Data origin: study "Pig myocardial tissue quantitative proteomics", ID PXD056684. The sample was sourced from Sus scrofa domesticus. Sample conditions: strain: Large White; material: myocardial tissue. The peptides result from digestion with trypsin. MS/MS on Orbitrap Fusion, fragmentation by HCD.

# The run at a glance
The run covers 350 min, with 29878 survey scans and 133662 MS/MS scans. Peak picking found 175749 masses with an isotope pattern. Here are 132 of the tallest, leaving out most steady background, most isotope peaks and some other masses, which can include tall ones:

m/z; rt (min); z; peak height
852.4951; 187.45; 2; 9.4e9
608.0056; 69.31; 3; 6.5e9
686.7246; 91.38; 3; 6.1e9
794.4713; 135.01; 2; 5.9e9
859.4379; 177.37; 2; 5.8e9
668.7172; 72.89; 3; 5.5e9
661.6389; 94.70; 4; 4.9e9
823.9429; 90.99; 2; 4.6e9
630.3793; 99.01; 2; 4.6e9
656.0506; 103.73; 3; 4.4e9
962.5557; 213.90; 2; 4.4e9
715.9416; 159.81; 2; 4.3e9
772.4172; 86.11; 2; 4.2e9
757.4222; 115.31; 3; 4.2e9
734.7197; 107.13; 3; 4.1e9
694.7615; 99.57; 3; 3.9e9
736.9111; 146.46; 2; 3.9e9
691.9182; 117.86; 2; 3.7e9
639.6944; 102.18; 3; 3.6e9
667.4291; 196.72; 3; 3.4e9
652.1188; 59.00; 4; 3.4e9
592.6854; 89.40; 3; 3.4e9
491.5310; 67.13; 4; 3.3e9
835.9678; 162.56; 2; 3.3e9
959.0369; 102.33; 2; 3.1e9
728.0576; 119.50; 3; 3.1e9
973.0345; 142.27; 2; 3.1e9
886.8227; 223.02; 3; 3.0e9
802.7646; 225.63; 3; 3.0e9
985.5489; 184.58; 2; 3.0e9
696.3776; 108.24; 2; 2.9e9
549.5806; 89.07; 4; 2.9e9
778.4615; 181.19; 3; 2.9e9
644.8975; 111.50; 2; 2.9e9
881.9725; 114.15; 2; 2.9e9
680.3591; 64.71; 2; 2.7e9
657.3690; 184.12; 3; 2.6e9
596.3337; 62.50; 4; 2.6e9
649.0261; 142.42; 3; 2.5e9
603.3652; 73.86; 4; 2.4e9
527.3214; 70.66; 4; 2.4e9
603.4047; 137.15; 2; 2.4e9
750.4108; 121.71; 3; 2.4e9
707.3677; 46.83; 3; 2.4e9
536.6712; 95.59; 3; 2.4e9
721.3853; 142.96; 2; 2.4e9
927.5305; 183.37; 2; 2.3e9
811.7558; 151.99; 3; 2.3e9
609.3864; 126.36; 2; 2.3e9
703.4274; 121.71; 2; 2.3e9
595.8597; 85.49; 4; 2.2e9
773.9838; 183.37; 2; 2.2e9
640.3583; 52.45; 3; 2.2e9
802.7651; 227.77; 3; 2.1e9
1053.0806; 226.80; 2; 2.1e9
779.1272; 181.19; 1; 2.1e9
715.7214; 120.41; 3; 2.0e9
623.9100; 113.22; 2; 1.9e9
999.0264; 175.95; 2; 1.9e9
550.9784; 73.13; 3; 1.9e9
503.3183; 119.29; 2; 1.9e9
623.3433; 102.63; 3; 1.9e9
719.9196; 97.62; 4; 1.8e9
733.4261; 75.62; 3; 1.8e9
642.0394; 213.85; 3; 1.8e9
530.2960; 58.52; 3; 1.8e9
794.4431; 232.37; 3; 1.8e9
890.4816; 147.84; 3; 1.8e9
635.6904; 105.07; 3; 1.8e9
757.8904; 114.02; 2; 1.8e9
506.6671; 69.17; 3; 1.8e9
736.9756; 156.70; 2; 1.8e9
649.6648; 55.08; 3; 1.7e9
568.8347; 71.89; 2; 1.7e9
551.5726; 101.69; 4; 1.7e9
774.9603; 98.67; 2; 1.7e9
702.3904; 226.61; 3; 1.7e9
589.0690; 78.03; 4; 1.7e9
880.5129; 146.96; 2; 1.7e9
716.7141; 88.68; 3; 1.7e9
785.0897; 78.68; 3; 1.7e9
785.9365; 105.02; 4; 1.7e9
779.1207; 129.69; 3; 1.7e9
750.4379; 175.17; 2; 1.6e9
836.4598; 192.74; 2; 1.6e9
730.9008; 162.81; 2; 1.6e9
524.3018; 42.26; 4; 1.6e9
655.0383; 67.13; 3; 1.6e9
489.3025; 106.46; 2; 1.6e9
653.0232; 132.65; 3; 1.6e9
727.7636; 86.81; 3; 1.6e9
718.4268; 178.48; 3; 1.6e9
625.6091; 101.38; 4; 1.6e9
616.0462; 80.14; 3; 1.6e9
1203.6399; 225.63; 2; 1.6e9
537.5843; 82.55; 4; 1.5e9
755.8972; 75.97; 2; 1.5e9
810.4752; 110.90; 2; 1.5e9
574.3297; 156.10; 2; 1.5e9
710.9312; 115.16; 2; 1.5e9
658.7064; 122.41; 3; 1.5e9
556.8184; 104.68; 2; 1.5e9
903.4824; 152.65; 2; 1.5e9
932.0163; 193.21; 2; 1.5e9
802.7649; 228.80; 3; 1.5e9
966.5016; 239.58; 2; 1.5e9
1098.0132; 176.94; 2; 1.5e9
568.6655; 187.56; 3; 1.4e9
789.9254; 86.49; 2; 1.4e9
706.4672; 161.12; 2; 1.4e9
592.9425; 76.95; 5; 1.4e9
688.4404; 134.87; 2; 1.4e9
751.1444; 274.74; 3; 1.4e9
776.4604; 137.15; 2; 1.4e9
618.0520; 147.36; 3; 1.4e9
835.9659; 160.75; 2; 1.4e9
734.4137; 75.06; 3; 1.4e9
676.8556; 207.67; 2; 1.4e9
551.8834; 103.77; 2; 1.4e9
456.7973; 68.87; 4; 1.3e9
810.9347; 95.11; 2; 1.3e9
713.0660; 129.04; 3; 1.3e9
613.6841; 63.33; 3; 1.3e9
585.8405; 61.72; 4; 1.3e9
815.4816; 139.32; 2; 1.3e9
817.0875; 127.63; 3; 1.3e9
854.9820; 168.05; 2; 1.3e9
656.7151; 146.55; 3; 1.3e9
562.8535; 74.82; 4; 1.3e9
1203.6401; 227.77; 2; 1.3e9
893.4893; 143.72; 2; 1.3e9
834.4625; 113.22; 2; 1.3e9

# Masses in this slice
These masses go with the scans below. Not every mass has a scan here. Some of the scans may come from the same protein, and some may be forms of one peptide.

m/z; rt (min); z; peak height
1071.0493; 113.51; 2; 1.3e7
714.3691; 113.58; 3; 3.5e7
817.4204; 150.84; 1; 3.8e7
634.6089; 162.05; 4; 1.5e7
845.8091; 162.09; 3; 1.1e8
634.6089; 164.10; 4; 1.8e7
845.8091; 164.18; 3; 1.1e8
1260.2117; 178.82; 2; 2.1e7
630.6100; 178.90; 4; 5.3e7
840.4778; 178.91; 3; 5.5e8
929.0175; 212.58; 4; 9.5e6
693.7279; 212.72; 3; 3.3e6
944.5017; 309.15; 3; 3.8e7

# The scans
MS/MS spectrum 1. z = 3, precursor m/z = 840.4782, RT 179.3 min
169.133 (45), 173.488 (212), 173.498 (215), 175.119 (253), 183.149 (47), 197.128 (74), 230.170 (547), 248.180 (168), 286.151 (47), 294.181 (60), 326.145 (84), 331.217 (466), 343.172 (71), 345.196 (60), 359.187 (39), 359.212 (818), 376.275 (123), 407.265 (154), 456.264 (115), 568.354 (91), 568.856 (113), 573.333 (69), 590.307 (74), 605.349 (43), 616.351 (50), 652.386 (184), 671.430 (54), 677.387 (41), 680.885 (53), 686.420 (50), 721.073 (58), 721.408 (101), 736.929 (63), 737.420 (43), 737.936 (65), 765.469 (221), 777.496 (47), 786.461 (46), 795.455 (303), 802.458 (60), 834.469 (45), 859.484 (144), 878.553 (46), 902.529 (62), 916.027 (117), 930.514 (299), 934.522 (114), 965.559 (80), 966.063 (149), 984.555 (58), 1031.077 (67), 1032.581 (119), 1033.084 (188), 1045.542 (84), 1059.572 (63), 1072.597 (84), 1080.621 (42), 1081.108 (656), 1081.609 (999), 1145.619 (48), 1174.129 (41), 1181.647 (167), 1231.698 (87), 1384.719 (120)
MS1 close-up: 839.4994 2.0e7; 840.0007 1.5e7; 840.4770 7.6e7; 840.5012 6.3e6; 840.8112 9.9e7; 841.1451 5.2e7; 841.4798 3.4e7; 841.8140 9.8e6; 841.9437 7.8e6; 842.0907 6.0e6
Ion assignments: 175.119 = y1 +R, 590.307 = y5, 802.458 = y7 +LV, 930.514 = y8 +Q, 1045.542 = y9 +D, 1384.719 = y12 +PLE, 934.522 = y16++, 1032.581 = y18++ +PV, 1081.108 = y19++ +P, 721.073 = y19+++, 359.212 = b1 +[TMT6plex]-E, 456.264 = b2 +P, 652.386 = b4 +PV, 765.469 = b5 +L, 878.553 = b6 +I, 568.354 = b8++ +TR, 737.936 = b11++ +PLE, 795.455 = b12++ +D, 859.484 = b13++ +Q, 916.027 = b14++ +L, 965.559 = b15++ +V, 1031.077 = b16++ +M, 1080.621 = b17++ +V, 286.151 = y2-NH3, 343.172 = y3-NH3, 1072.597 = y19-NH3++, 331.217 = a1, 834.469 = parent-H2O+++, 169.133 = PV-CO internal, 197.128 = PV internal, 294.181 = PPV internal, 407.265 = PPVL internal, 230.170 = cleaved tag, 568.856 = b8++ iso1, 721.408 = y19+++ iso1, 966.063 = b15++ iso1, 1033.084 = y18++ iso1, 1081.609 = y19++ iso1
Peptide matches:
* [TMT6plex]-EPPVLITRPLEDQLVMVGQR (confidence 99%)
From: Myosin-binding protein C, cardiac-type (A0A8D0S2S8)

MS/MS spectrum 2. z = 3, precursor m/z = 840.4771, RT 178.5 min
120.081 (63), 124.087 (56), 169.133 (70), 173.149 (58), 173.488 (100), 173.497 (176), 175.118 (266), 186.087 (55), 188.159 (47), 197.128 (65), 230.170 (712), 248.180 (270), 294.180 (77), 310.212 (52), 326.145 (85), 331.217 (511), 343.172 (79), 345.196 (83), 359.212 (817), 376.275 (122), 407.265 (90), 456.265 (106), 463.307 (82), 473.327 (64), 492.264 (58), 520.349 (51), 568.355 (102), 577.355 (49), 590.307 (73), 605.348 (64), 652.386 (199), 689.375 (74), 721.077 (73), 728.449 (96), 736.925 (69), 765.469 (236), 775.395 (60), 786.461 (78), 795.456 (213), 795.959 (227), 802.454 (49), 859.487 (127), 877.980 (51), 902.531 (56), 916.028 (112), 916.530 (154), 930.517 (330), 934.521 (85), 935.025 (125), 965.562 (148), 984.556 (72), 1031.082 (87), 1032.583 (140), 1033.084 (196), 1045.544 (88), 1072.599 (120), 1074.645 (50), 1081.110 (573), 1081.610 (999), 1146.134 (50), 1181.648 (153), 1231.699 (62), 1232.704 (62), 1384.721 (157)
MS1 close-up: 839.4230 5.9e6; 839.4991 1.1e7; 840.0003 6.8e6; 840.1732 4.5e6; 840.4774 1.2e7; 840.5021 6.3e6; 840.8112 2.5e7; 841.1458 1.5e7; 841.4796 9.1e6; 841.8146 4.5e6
The same precursor as scan 1. Shared peaks include that scan's y7, y8, y9, y12, y16++, y18++, y19++ and y19+++.
Ion assignments: 175.118 = y1 +R, 590.307 = y5, 689.375 = y6 +V, 802.454 = y7 +L, 930.517 = y8 +Q, 1045.544 = y9 +D, 1384.721 = y12 +PLE, 877.980 = y15++ +ITR, 934.521 = y16++ +L, 1032.583 = y18++ +PV, 1081.110 = y19++ +P, 721.077 = y19+++, 359.212 = b1 +[TMT6plex]-E, 456.265 = b2 +P, 652.386 = b4 +PV, 765.469 = b5 +L, 568.355 = b8++ +ITR, 795.456 = b12++, 859.487 = b13++ +Q, 916.028 = b14++ +L, 965.562 = b15++ +V, 1031.082 = b16++ +M, 343.172 = y3-NH3, 1072.599 = y19-NH3++, 331.217 = a1, 169.133 = PV-CO internal, 186.087 = GQ internal, 197.128 = PV internal, 294.180 = PPV internal, 310.212 = PVL internal, 407.265 = PPVL internal, 520.349 = PPVLI internal, 230.170 = cleaved tag, 795.959 = b12++ iso1, 916.530 = b14++ iso1, 935.025 = y16++ iso1, 1033.084 = y18++ iso1, 1081.610 = y19++ iso1
Peptide matches:
* [TMT6plex]-EPPVLITRPLEDQLVMVGQR (confidence 99%)
From: Myosin-binding protein C, cardiac-type (A0A8D0S2S8)

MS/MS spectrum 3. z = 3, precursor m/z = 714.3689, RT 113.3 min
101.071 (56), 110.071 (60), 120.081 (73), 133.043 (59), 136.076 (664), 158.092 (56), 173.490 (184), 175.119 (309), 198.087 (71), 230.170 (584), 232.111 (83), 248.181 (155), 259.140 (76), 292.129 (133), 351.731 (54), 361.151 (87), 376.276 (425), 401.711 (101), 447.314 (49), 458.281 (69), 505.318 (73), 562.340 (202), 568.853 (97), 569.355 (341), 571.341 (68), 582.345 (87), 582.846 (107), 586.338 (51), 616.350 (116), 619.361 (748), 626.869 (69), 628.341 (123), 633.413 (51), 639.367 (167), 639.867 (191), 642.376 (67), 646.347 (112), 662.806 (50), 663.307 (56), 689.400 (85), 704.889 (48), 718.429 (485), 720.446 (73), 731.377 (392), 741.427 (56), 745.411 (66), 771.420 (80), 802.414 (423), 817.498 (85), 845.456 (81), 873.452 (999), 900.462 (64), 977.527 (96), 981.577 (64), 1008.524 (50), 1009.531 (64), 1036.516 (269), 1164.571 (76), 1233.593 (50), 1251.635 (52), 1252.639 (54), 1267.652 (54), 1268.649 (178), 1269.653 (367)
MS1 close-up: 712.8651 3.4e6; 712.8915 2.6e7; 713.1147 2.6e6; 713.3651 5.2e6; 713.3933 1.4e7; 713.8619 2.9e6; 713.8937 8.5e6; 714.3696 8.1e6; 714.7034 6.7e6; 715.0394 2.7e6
Ion assignments: 376.276 = y1 +K[TMT6plex], 505.318 = y2 +E, 562.340 = y3 +G, 619.361 = y4 +G, 718.429 = y5 +V, 817.498 = y6 +V, 977.527 = y7 +C[Carbamidomethyl], 1268.649 = y9 +YQ, 616.350 = b4, 731.377 = b5 +D, 802.414 = b6 +A, 873.452 = b7 +A, 1036.516 = b8 +Y, 1164.571 = b9 +Q, 1251.635 = y9-NH3, 845.456 = a7, 1008.524 = a8, 292.129 = YQ internal, 101.071 = imm(Q), 133.043 = imm(C(cam)), 136.076 = imm(Y), 230.170 = cleaved tag, 1252.639 = y9-NH3 iso1
Peptide matches:
* [TMT6plex]-SLADDAAYQC[Carbamidomethyl]VVGGEK[TMT6plex] (confidence 99%)
From: Myosin-binding protein C, cardiac-type (A0A8D0S2S8)

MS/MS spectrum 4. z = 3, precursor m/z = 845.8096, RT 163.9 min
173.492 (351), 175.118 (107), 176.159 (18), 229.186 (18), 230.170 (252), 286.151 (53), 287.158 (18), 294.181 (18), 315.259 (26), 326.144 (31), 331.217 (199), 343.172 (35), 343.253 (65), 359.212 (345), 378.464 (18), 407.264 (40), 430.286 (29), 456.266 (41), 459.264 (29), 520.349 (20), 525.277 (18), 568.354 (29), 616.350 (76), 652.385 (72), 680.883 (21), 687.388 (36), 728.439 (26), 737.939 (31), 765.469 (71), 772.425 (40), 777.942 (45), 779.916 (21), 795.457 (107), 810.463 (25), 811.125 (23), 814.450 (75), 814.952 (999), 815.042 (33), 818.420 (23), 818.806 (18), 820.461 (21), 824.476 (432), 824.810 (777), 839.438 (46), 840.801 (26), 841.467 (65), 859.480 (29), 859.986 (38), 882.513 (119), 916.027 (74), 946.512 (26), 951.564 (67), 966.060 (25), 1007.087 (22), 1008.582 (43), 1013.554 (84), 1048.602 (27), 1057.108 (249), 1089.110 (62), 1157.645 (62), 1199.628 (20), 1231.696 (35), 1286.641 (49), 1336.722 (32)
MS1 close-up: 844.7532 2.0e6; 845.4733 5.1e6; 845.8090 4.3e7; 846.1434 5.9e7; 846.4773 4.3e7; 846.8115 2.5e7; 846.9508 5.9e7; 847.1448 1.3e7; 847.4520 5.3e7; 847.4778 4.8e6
Compared with scan 1, this peptide measures about 15.99 Da heavier. Recurring here: scan 1's b4, b5, b8++, b11++, b12++, b13++, b14++ and y1. Moved by the same mass, divided by the ion's charge: scan 1's y8 to 946.512, y19++ to 1089.110.
Ion assignments: 175.118 = y1 +R, 459.264 = y4 +VGQ, 946.512 = y8, 1089.110 = y19++, 359.212 = b1 +[TMT6plex]-E, 456.266 = b2 +P, 652.385 = b4 +PV, 765.469 = b5 +L, 568.354 = b8++ +ITR, 737.939 = b11++ +PLE, 795.457 = b12++ +D, 859.480 = b13++ +Q, 916.027 = b14++ +L, 286.151 = y2-NH3, 343.172 = y3-NH3, 882.513 = y8-CH4SO, 1286.641 = y11-NH3, 1336.722 = y12-CH4SO, 1057.108 = y19-CH4SO++, 331.217 = a1, 824.476 = parent-CH4SO+++, 294.181 = PPV internal, 407.264 = PPVL internal, 520.349 = PPVLI internal, 230.170 = cleaved tag, 824.810 = parent-CH4SO+++ iso1, 859.986 = b13++ iso1
Peptide matches:
* [TMT6plex]-EPPVLITRPLEDQLVM[Oxidation]VGQR (confidence 99%)
From: Myosin-binding protein C, cardiac-type (A0A8D0S2S8)

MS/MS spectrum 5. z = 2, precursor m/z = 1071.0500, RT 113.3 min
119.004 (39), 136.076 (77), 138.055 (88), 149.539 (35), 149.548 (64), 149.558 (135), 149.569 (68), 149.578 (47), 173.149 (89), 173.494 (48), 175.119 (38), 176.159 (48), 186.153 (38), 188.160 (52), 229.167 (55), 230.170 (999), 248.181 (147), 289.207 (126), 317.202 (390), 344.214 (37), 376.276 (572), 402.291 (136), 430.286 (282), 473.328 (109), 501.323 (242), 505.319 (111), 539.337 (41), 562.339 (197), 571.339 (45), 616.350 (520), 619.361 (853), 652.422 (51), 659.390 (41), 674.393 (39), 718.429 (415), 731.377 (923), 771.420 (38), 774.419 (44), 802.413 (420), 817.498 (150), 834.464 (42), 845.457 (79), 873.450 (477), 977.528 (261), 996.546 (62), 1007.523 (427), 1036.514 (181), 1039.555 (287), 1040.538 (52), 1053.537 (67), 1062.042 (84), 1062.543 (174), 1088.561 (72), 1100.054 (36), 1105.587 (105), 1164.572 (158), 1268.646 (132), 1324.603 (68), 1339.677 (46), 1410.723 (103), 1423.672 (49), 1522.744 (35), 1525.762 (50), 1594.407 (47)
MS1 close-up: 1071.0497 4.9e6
The same neutral mass as scan 3, at another charge and at about the same time. Recurring here: that scan's y1, y2, y3, y4, y5, y6, y7 and y9.
Ion assignments: 376.276 = y1 +K[TMT6plex], 505.319 = y2 +E, 562.339 = y3 +G, 619.361 = y4 +G, 718.429 = y5 +V, 817.498 = y6 +V, 977.528 = y7 +C[Carbamidomethyl], 1105.587 = y8 +Q, 1268.646 = y9 +Y, 1339.677 = y10 +A, 1410.723 = y11 +A, 1525.762 = y12 +D, 317.202 = b1 +[TMT6plex]-S, 430.286 = b2 +L, 501.323 = b3 +A, 616.350 = b4 +D, 731.377 = b5 +D, 802.413 = b6 +A, 873.450 = b7 +A, 1036.514 = b8 +Y, 1164.572 = b9 +Q, 1324.603 = b10 +C[Carbamidomethyl], 1423.672 = b11 +V, 1522.744 = b12 +V, 1088.561 = y8-NH3, 289.207 = a1, 402.291 = a2, 473.328 = a3, 774.419 = a6, 845.457 = a7, 1062.042 = parent-H2O++, 1062.543 = parent-NH3++, 136.076 = imm(Y), 230.170 = cleaved tag
Peptide matches:
* [TMT6plex]-SLADDAAYQC[Carbamidomethyl]VVGGEK[TMT6plex] (confidence 99%)
From: Myosin-binding protein C, cardiac-type (A0A8D0S2S8)

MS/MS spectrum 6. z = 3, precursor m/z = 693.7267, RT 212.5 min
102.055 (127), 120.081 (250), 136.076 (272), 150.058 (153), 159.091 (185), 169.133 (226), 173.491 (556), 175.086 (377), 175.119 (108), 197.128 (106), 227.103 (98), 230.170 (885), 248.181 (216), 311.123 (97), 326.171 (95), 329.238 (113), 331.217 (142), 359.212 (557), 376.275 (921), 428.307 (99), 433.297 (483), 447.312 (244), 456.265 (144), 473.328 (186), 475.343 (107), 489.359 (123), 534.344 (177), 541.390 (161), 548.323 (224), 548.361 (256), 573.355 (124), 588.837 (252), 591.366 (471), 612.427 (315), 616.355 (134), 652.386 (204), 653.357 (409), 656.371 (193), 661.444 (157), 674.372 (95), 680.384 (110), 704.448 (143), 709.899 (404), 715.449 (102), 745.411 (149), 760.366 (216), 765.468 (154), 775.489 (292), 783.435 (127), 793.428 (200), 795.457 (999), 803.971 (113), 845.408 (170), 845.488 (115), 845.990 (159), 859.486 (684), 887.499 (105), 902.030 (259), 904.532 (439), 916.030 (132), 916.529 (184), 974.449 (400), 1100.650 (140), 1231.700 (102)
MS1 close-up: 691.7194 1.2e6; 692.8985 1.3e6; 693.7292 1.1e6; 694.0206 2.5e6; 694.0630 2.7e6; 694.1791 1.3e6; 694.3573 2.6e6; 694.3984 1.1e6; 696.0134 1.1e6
Relative to scan 2, this peptide measures about 440.25 Da lighter. The peaks in common include that scan's b1, b2, b4, b5, b12++, b13++ and b14++. Shifted by that mass: that scan's y5 to 150.058 (y1 here).
Ion assignments: 150.058 = y1 +M, 359.212 = b1 +[TMT6plex]-E, 456.265 = b2 +P, 652.386 = b4 +PV, 765.468 = b5 +L, 795.457 = b12++, 859.486 = b13++ +Q, 916.030 = b14++ +L, 331.217 = a1, 102.055 = imm(E), 230.170 = cleaved tag, 916.529 = b14++ iso1
Peptide matches:
* [TMT6plex]-EPPVLITRPLEDQLVM (confidence 99%)
From: Myosin-binding protein C, cardiac-type (A0A8D0S2S8)

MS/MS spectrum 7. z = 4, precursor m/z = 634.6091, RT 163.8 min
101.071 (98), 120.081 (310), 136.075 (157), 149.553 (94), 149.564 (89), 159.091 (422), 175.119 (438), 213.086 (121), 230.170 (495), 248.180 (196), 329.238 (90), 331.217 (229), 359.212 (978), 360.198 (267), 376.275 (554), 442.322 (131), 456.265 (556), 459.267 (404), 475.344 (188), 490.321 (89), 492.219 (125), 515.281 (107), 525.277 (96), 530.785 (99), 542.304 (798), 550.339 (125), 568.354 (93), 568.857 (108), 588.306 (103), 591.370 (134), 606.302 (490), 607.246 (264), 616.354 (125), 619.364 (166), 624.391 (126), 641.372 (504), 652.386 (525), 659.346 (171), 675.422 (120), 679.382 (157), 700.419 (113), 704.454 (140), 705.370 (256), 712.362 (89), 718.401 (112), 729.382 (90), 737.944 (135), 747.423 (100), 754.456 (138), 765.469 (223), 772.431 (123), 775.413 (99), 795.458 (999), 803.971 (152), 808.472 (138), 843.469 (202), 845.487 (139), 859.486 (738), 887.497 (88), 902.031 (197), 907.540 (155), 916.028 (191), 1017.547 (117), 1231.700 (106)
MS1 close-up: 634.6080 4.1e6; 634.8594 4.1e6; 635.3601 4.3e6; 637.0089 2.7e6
The same neutral mass as scan 4, at another charge and at about the same time. Recurring here: scan 4's b5, b8++, b11++, b12++, b13++, b14++, y1 and y4.
Ion assignments: 175.119 = y1 +R, 360.198 = y3 +GQ, 459.267 = y4 +V, 606.302 = y5 +M[Oxidation], 705.370 = y6 +V, 359.212 = b1 +[TMT6plex]-E, 456.265 = b2 +P, 652.386 = b4 +PV, 765.469 = b5 +L, 568.354 = b8++ +ITR, 737.944 = b11++ +PLE, 795.458 = b12++ +D, 859.486 = b13++ +Q, 916.028 = b14++ +L, 542.304 = y5-CH4SO, 641.372 = y6-CH4SO, 754.456 = y7-CH4SO, 331.217 = a1, 624.391 = a4, 101.071 = imm(Q), 230.170 = cleaved tag, 568.857 = b8++ iso1
Peptide matches:
* [TMT6plex]-EPPVLITRPLEDQLVM[Oxidation]VGQR (confidence 99%)
From: Myosin-binding protein C, cardiac-type (A0A8D0S2S8)

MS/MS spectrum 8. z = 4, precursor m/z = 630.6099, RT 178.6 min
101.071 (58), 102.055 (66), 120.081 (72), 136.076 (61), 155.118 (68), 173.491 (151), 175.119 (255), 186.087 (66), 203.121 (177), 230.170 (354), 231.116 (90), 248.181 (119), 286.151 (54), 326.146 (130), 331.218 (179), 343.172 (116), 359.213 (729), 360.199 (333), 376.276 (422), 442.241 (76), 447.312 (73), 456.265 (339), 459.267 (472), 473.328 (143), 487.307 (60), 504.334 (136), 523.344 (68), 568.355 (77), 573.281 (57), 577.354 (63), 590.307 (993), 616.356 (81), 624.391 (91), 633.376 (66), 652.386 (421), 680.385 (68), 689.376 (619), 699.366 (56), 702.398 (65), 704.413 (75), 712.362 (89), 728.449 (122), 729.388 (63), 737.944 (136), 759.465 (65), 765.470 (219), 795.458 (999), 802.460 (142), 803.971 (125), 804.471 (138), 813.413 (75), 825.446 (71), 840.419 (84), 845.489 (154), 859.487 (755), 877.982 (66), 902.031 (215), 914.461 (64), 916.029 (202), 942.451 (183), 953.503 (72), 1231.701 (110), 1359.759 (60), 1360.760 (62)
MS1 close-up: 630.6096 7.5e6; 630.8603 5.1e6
The same neutral mass as scan 2, in a different charge state and at about the same time. Recurring here: that scan's b12++, b13++, b14++, y1, y5, y6, y7 and y15++.
Ion assignments: 175.119 = y1 +R, 360.199 = y3 +GQ, 459.267 = y4 +V, 590.307 = y5 +M, 689.376 = y6 +V, 802.460 = y7 +L, 877.982 = y15++, 359.213 = b1 +[TMT6plex]-E, 456.265 = b2 +P, 652.386 = b4 +PV, 765.470 = b5 +L, 568.355 = b8++ +ITR, 737.944 = b11++ +PLE, 795.458 = b12++ +D, 859.487 = b13++ +Q, 916.029 = b14++ +L, 286.151 = y2-NH3, 343.172 = y3-NH3, 442.241 = y4-NH3, 573.281 = y5-NH3, 331.218 = a1, 624.391 = a4, 186.087 = GQ internal, 203.121 = VM-CO internal, 231.116 = VM internal, 101.071 = imm(Q), 102.055 = imm(E), 230.170 = cleaved tag
Peptide matches:
* [TMT6plex]-EPPVLITRPLEDQLVMVGQR (confidence 99%)
From: Myosin-binding protein C, cardiac-type (A0A8D0S2S8)

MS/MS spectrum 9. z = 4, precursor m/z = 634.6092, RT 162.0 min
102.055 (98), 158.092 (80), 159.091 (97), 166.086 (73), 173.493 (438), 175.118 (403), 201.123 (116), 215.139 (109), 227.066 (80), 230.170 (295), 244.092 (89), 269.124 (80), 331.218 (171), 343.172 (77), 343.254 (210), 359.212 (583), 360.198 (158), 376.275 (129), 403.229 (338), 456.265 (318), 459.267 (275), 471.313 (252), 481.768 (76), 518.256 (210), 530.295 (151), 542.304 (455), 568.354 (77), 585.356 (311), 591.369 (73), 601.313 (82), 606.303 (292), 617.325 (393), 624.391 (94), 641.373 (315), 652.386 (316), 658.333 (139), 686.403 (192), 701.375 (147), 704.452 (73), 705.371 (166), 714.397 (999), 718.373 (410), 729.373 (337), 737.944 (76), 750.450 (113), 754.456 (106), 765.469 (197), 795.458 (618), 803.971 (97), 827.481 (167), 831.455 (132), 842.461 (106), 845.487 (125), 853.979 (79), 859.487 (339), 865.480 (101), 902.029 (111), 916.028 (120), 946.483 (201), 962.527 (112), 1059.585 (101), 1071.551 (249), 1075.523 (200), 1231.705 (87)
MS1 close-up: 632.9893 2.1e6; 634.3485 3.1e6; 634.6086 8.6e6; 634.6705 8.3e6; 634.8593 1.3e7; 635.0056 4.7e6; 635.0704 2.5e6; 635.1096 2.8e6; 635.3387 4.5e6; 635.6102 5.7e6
The same precursor as scan 7, but 2 min earlier. Recurring here: that scan's b12++, b13++, b14++, y1, y3, y4, y5 and y6.
Ion assignments: 175.118 = y1 +R, 360.198 = y3 +GQ, 459.267 = y4 +V, 606.303 = y5 +M[Oxidation], 705.371 = y6 +V, 359.212 = b1 +[TMT6plex]-E, 456.265 = b2 +P, 652.386 = b4 +PV, 765.469 = b5 +L, 568.354 = b8++ +ITR, 737.944 = b11++ +PLE, 795.458 = b12++ +D, 859.487 = b13++ +Q, 916.028 = b14++ +L, 158.092 = y1-NH3, 343.172 = y3-NH3, 542.304 = y5-CH4SO, 641.373 = y6-CH4SO, 754.456 = y7-CH4SO, 331.218 = a1, 624.391 = a4, 102.055 = imm(E), 230.170 = cleaved tag
Peptide matches:
* [TMT6plex]-EPPVLITRPLEDQLVM[Oxidation]VGQR (confidence 99%)
From: Myosin-binding protein C, cardiac-type (A0A8D0S2S8)

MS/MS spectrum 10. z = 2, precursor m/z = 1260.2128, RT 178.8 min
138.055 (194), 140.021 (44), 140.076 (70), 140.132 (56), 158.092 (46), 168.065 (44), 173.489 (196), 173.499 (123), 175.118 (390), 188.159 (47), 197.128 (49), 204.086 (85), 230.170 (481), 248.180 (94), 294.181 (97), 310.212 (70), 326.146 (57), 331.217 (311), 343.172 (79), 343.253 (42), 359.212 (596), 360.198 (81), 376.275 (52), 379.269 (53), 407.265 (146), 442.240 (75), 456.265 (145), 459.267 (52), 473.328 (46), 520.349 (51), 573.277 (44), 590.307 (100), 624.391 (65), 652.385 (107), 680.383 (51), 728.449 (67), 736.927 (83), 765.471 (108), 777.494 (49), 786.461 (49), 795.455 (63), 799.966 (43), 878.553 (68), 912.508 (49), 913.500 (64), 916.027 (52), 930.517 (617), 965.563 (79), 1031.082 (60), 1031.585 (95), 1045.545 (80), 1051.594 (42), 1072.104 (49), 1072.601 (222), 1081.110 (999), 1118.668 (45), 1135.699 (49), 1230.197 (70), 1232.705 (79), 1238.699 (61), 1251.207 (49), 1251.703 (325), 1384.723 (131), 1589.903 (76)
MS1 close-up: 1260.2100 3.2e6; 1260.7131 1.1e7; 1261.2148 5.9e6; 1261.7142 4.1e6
The same neutral mass as scan 8, in a different charge state and at about the same time. Recurring here: that scan's b4, b5, b12++, b14++, y1, y3, y4 and y5.
Ion assignments: 175.118 = y1 +R, 360.198 = y3 +GQ, 459.267 = y4 +V, 590.307 = y5 +M, 930.517 = y8 +QLV, 1045.545 = y9 +D, 1384.723 = y12 +PLE, 1081.110 = y19++, 359.212 = b1 +[TMT6plex]-E, 456.265 = b2 +P, 652.385 = b4 +PV, 765.471 = b5 +L, 878.553 = b6 +I, 1135.699 = b8 +TR, 1589.903 = b12, 795.455 = b12++, 916.027 = b14++ +QL, 965.563 = b15++ +V, 1031.082 = b16++ +M, 158.092 = y1-NH3, 343.172 = y3-NH3, 442.240 = y4-NH3, 573.277 = y5-NH3, 1072.601 = y19-NH3++, 1118.668 = b8-NH3, 1072.104 = b17-NH3++, 331.217 = a1, 624.391 = a4, 1251.207 = parent-H2O++, 1251.703 = parent-NH3++, 197.128 = PV internal, 294.181 = PPV internal, 310.212 = PVL internal, 407.265 = PPVL internal, 520.349 = PPVLI internal, 230.170 = cleaved tag, 1031.585 = b16++ iso1
Peptide matches:
* [TMT6plex]-EPPVLITRPLEDQLVMVGQR (confidence 99%)
From: Myosin-binding protein C, cardiac-type (A0A8D0S2S8)

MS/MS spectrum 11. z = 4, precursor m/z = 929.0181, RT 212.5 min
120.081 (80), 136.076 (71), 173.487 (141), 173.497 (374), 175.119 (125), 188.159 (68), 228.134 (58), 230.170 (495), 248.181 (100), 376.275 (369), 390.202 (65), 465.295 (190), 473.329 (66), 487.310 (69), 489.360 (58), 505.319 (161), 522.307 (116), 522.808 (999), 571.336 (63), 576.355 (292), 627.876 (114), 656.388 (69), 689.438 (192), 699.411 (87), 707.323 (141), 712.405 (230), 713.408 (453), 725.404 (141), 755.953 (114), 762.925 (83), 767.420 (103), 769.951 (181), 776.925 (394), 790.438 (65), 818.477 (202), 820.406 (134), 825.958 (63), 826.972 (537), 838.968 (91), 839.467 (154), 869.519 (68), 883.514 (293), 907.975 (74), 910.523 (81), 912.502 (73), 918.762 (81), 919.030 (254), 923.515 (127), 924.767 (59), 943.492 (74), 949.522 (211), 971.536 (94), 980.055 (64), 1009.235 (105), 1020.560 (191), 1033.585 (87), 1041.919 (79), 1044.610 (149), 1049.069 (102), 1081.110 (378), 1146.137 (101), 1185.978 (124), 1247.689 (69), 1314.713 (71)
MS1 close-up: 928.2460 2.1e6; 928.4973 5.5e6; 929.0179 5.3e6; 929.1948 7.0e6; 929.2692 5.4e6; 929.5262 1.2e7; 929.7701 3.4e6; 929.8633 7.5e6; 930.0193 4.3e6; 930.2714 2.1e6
Ion assignments: 175.119 = y1 +R, 1081.110 = y19++, 390.202 = b1 +[TMT6plex]-C[Carbamidomethyl], 707.323 = b4 +STE, 820.406 = b5 +L, 712.405 = b8++ +FVK[TMT6plex], 776.925 = b9++ +E, 923.515 = b12++ +PPV, 980.055 = b13++ +L, 1041.919 = b23+++, 971.536 = b13-NH3++, 924.767 = parent-NH3++++, 120.081 = imm(F), 230.170 = cleaved tag
Peptide matches:
* [TMT6plex]-C[Carbamidomethyl]STELFVK[TMT6plex]EPPVLITRPLEDQLVMVGQR (confidence 90%)
From: Myosin-binding protein C, cardiac-type (A0A8D0S2S8)
Likely also present: [TMT6plex]-LNK[TMT6plex]DDPIGNINLAMEIAEK[TMT6plex] (3+), giving 376.275 = y1, 505.319 = y2, 576.355 = y3, 689.438 = y4, 818.477 = y5, 949.522 = y6, 1020.560 = y7, 1044.610 = b5, 1247.689 = y9

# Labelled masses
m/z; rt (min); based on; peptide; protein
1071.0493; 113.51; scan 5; [TMT6plex]-SLADDAAYQC[Carbamidomethyl]VVGGEK[TMT6plex]; Myosin-binding protein C, cardiac-type (A0A8D0S2S8)
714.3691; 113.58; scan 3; [TMT6plex]-SLADDAAYQC[Carbamidomethyl]VVGGEK[TMT6plex]; Myosin-binding protein C, cardiac-type (A0A8D0S2S8)
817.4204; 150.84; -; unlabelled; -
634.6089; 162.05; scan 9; [TMT6plex]-EPPVLITRPLEDQLVM[Oxidation]VGQR; Myosin-binding protein C, cardiac-type (A0A8D0S2S8)
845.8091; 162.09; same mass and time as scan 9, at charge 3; [TMT6plex]-EPPVLITRPLEDQLVM[Oxidation]VGQR; Myosin-binding protein C, cardiac-type (A0A8D0S2S8)
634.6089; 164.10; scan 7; [TMT6plex]-EPPVLITRPLEDQLVM[Oxidation]VGQR; Myosin-binding protein C, cardiac-type (A0A8D0S2S8)
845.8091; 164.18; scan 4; [TMT6plex]-EPPVLITRPLEDQLVM[Oxidation]VGQR; Myosin-binding protein C, cardiac-type (A0A8D0S2S8)
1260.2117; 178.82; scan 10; [TMT6plex]-EPPVLITRPLEDQLVMVGQR; Myosin-binding protein C, cardiac-type (A0A8D0S2S8)
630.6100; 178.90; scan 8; [TMT6plex]-EPPVLITRPLEDQLVMVGQR; Myosin-binding protein C, cardiac-type (A0A8D0S2S8)
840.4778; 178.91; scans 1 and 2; [TMT6plex]-EPPVLITRPLEDQLVMVGQR; Myosin-binding protein C, cardiac-type (A0A8D0S2S8)
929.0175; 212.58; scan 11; [TMT6plex]-C[Carbamidomethyl]STELFVK[TMT6plex]EPPVLITRPLEDQLVMVGQR; Myosin-binding protein C, cardiac-type (A0A8D0S2S8)
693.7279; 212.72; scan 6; [TMT6plex]-EPPVLITRPLEDQLVM; Myosin-binding protein C, cardiac-type (A0A8D0S2S8)
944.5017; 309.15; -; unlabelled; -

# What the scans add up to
- Scans 1, 2, 3, 4, 5, 6, 7, 8, 9, 10 and 11: 4 peptides of Myosin-binding protein C, cardiac-type (A0A8D0S2S8). These scans cover residues 425-468 of its 1274 residues.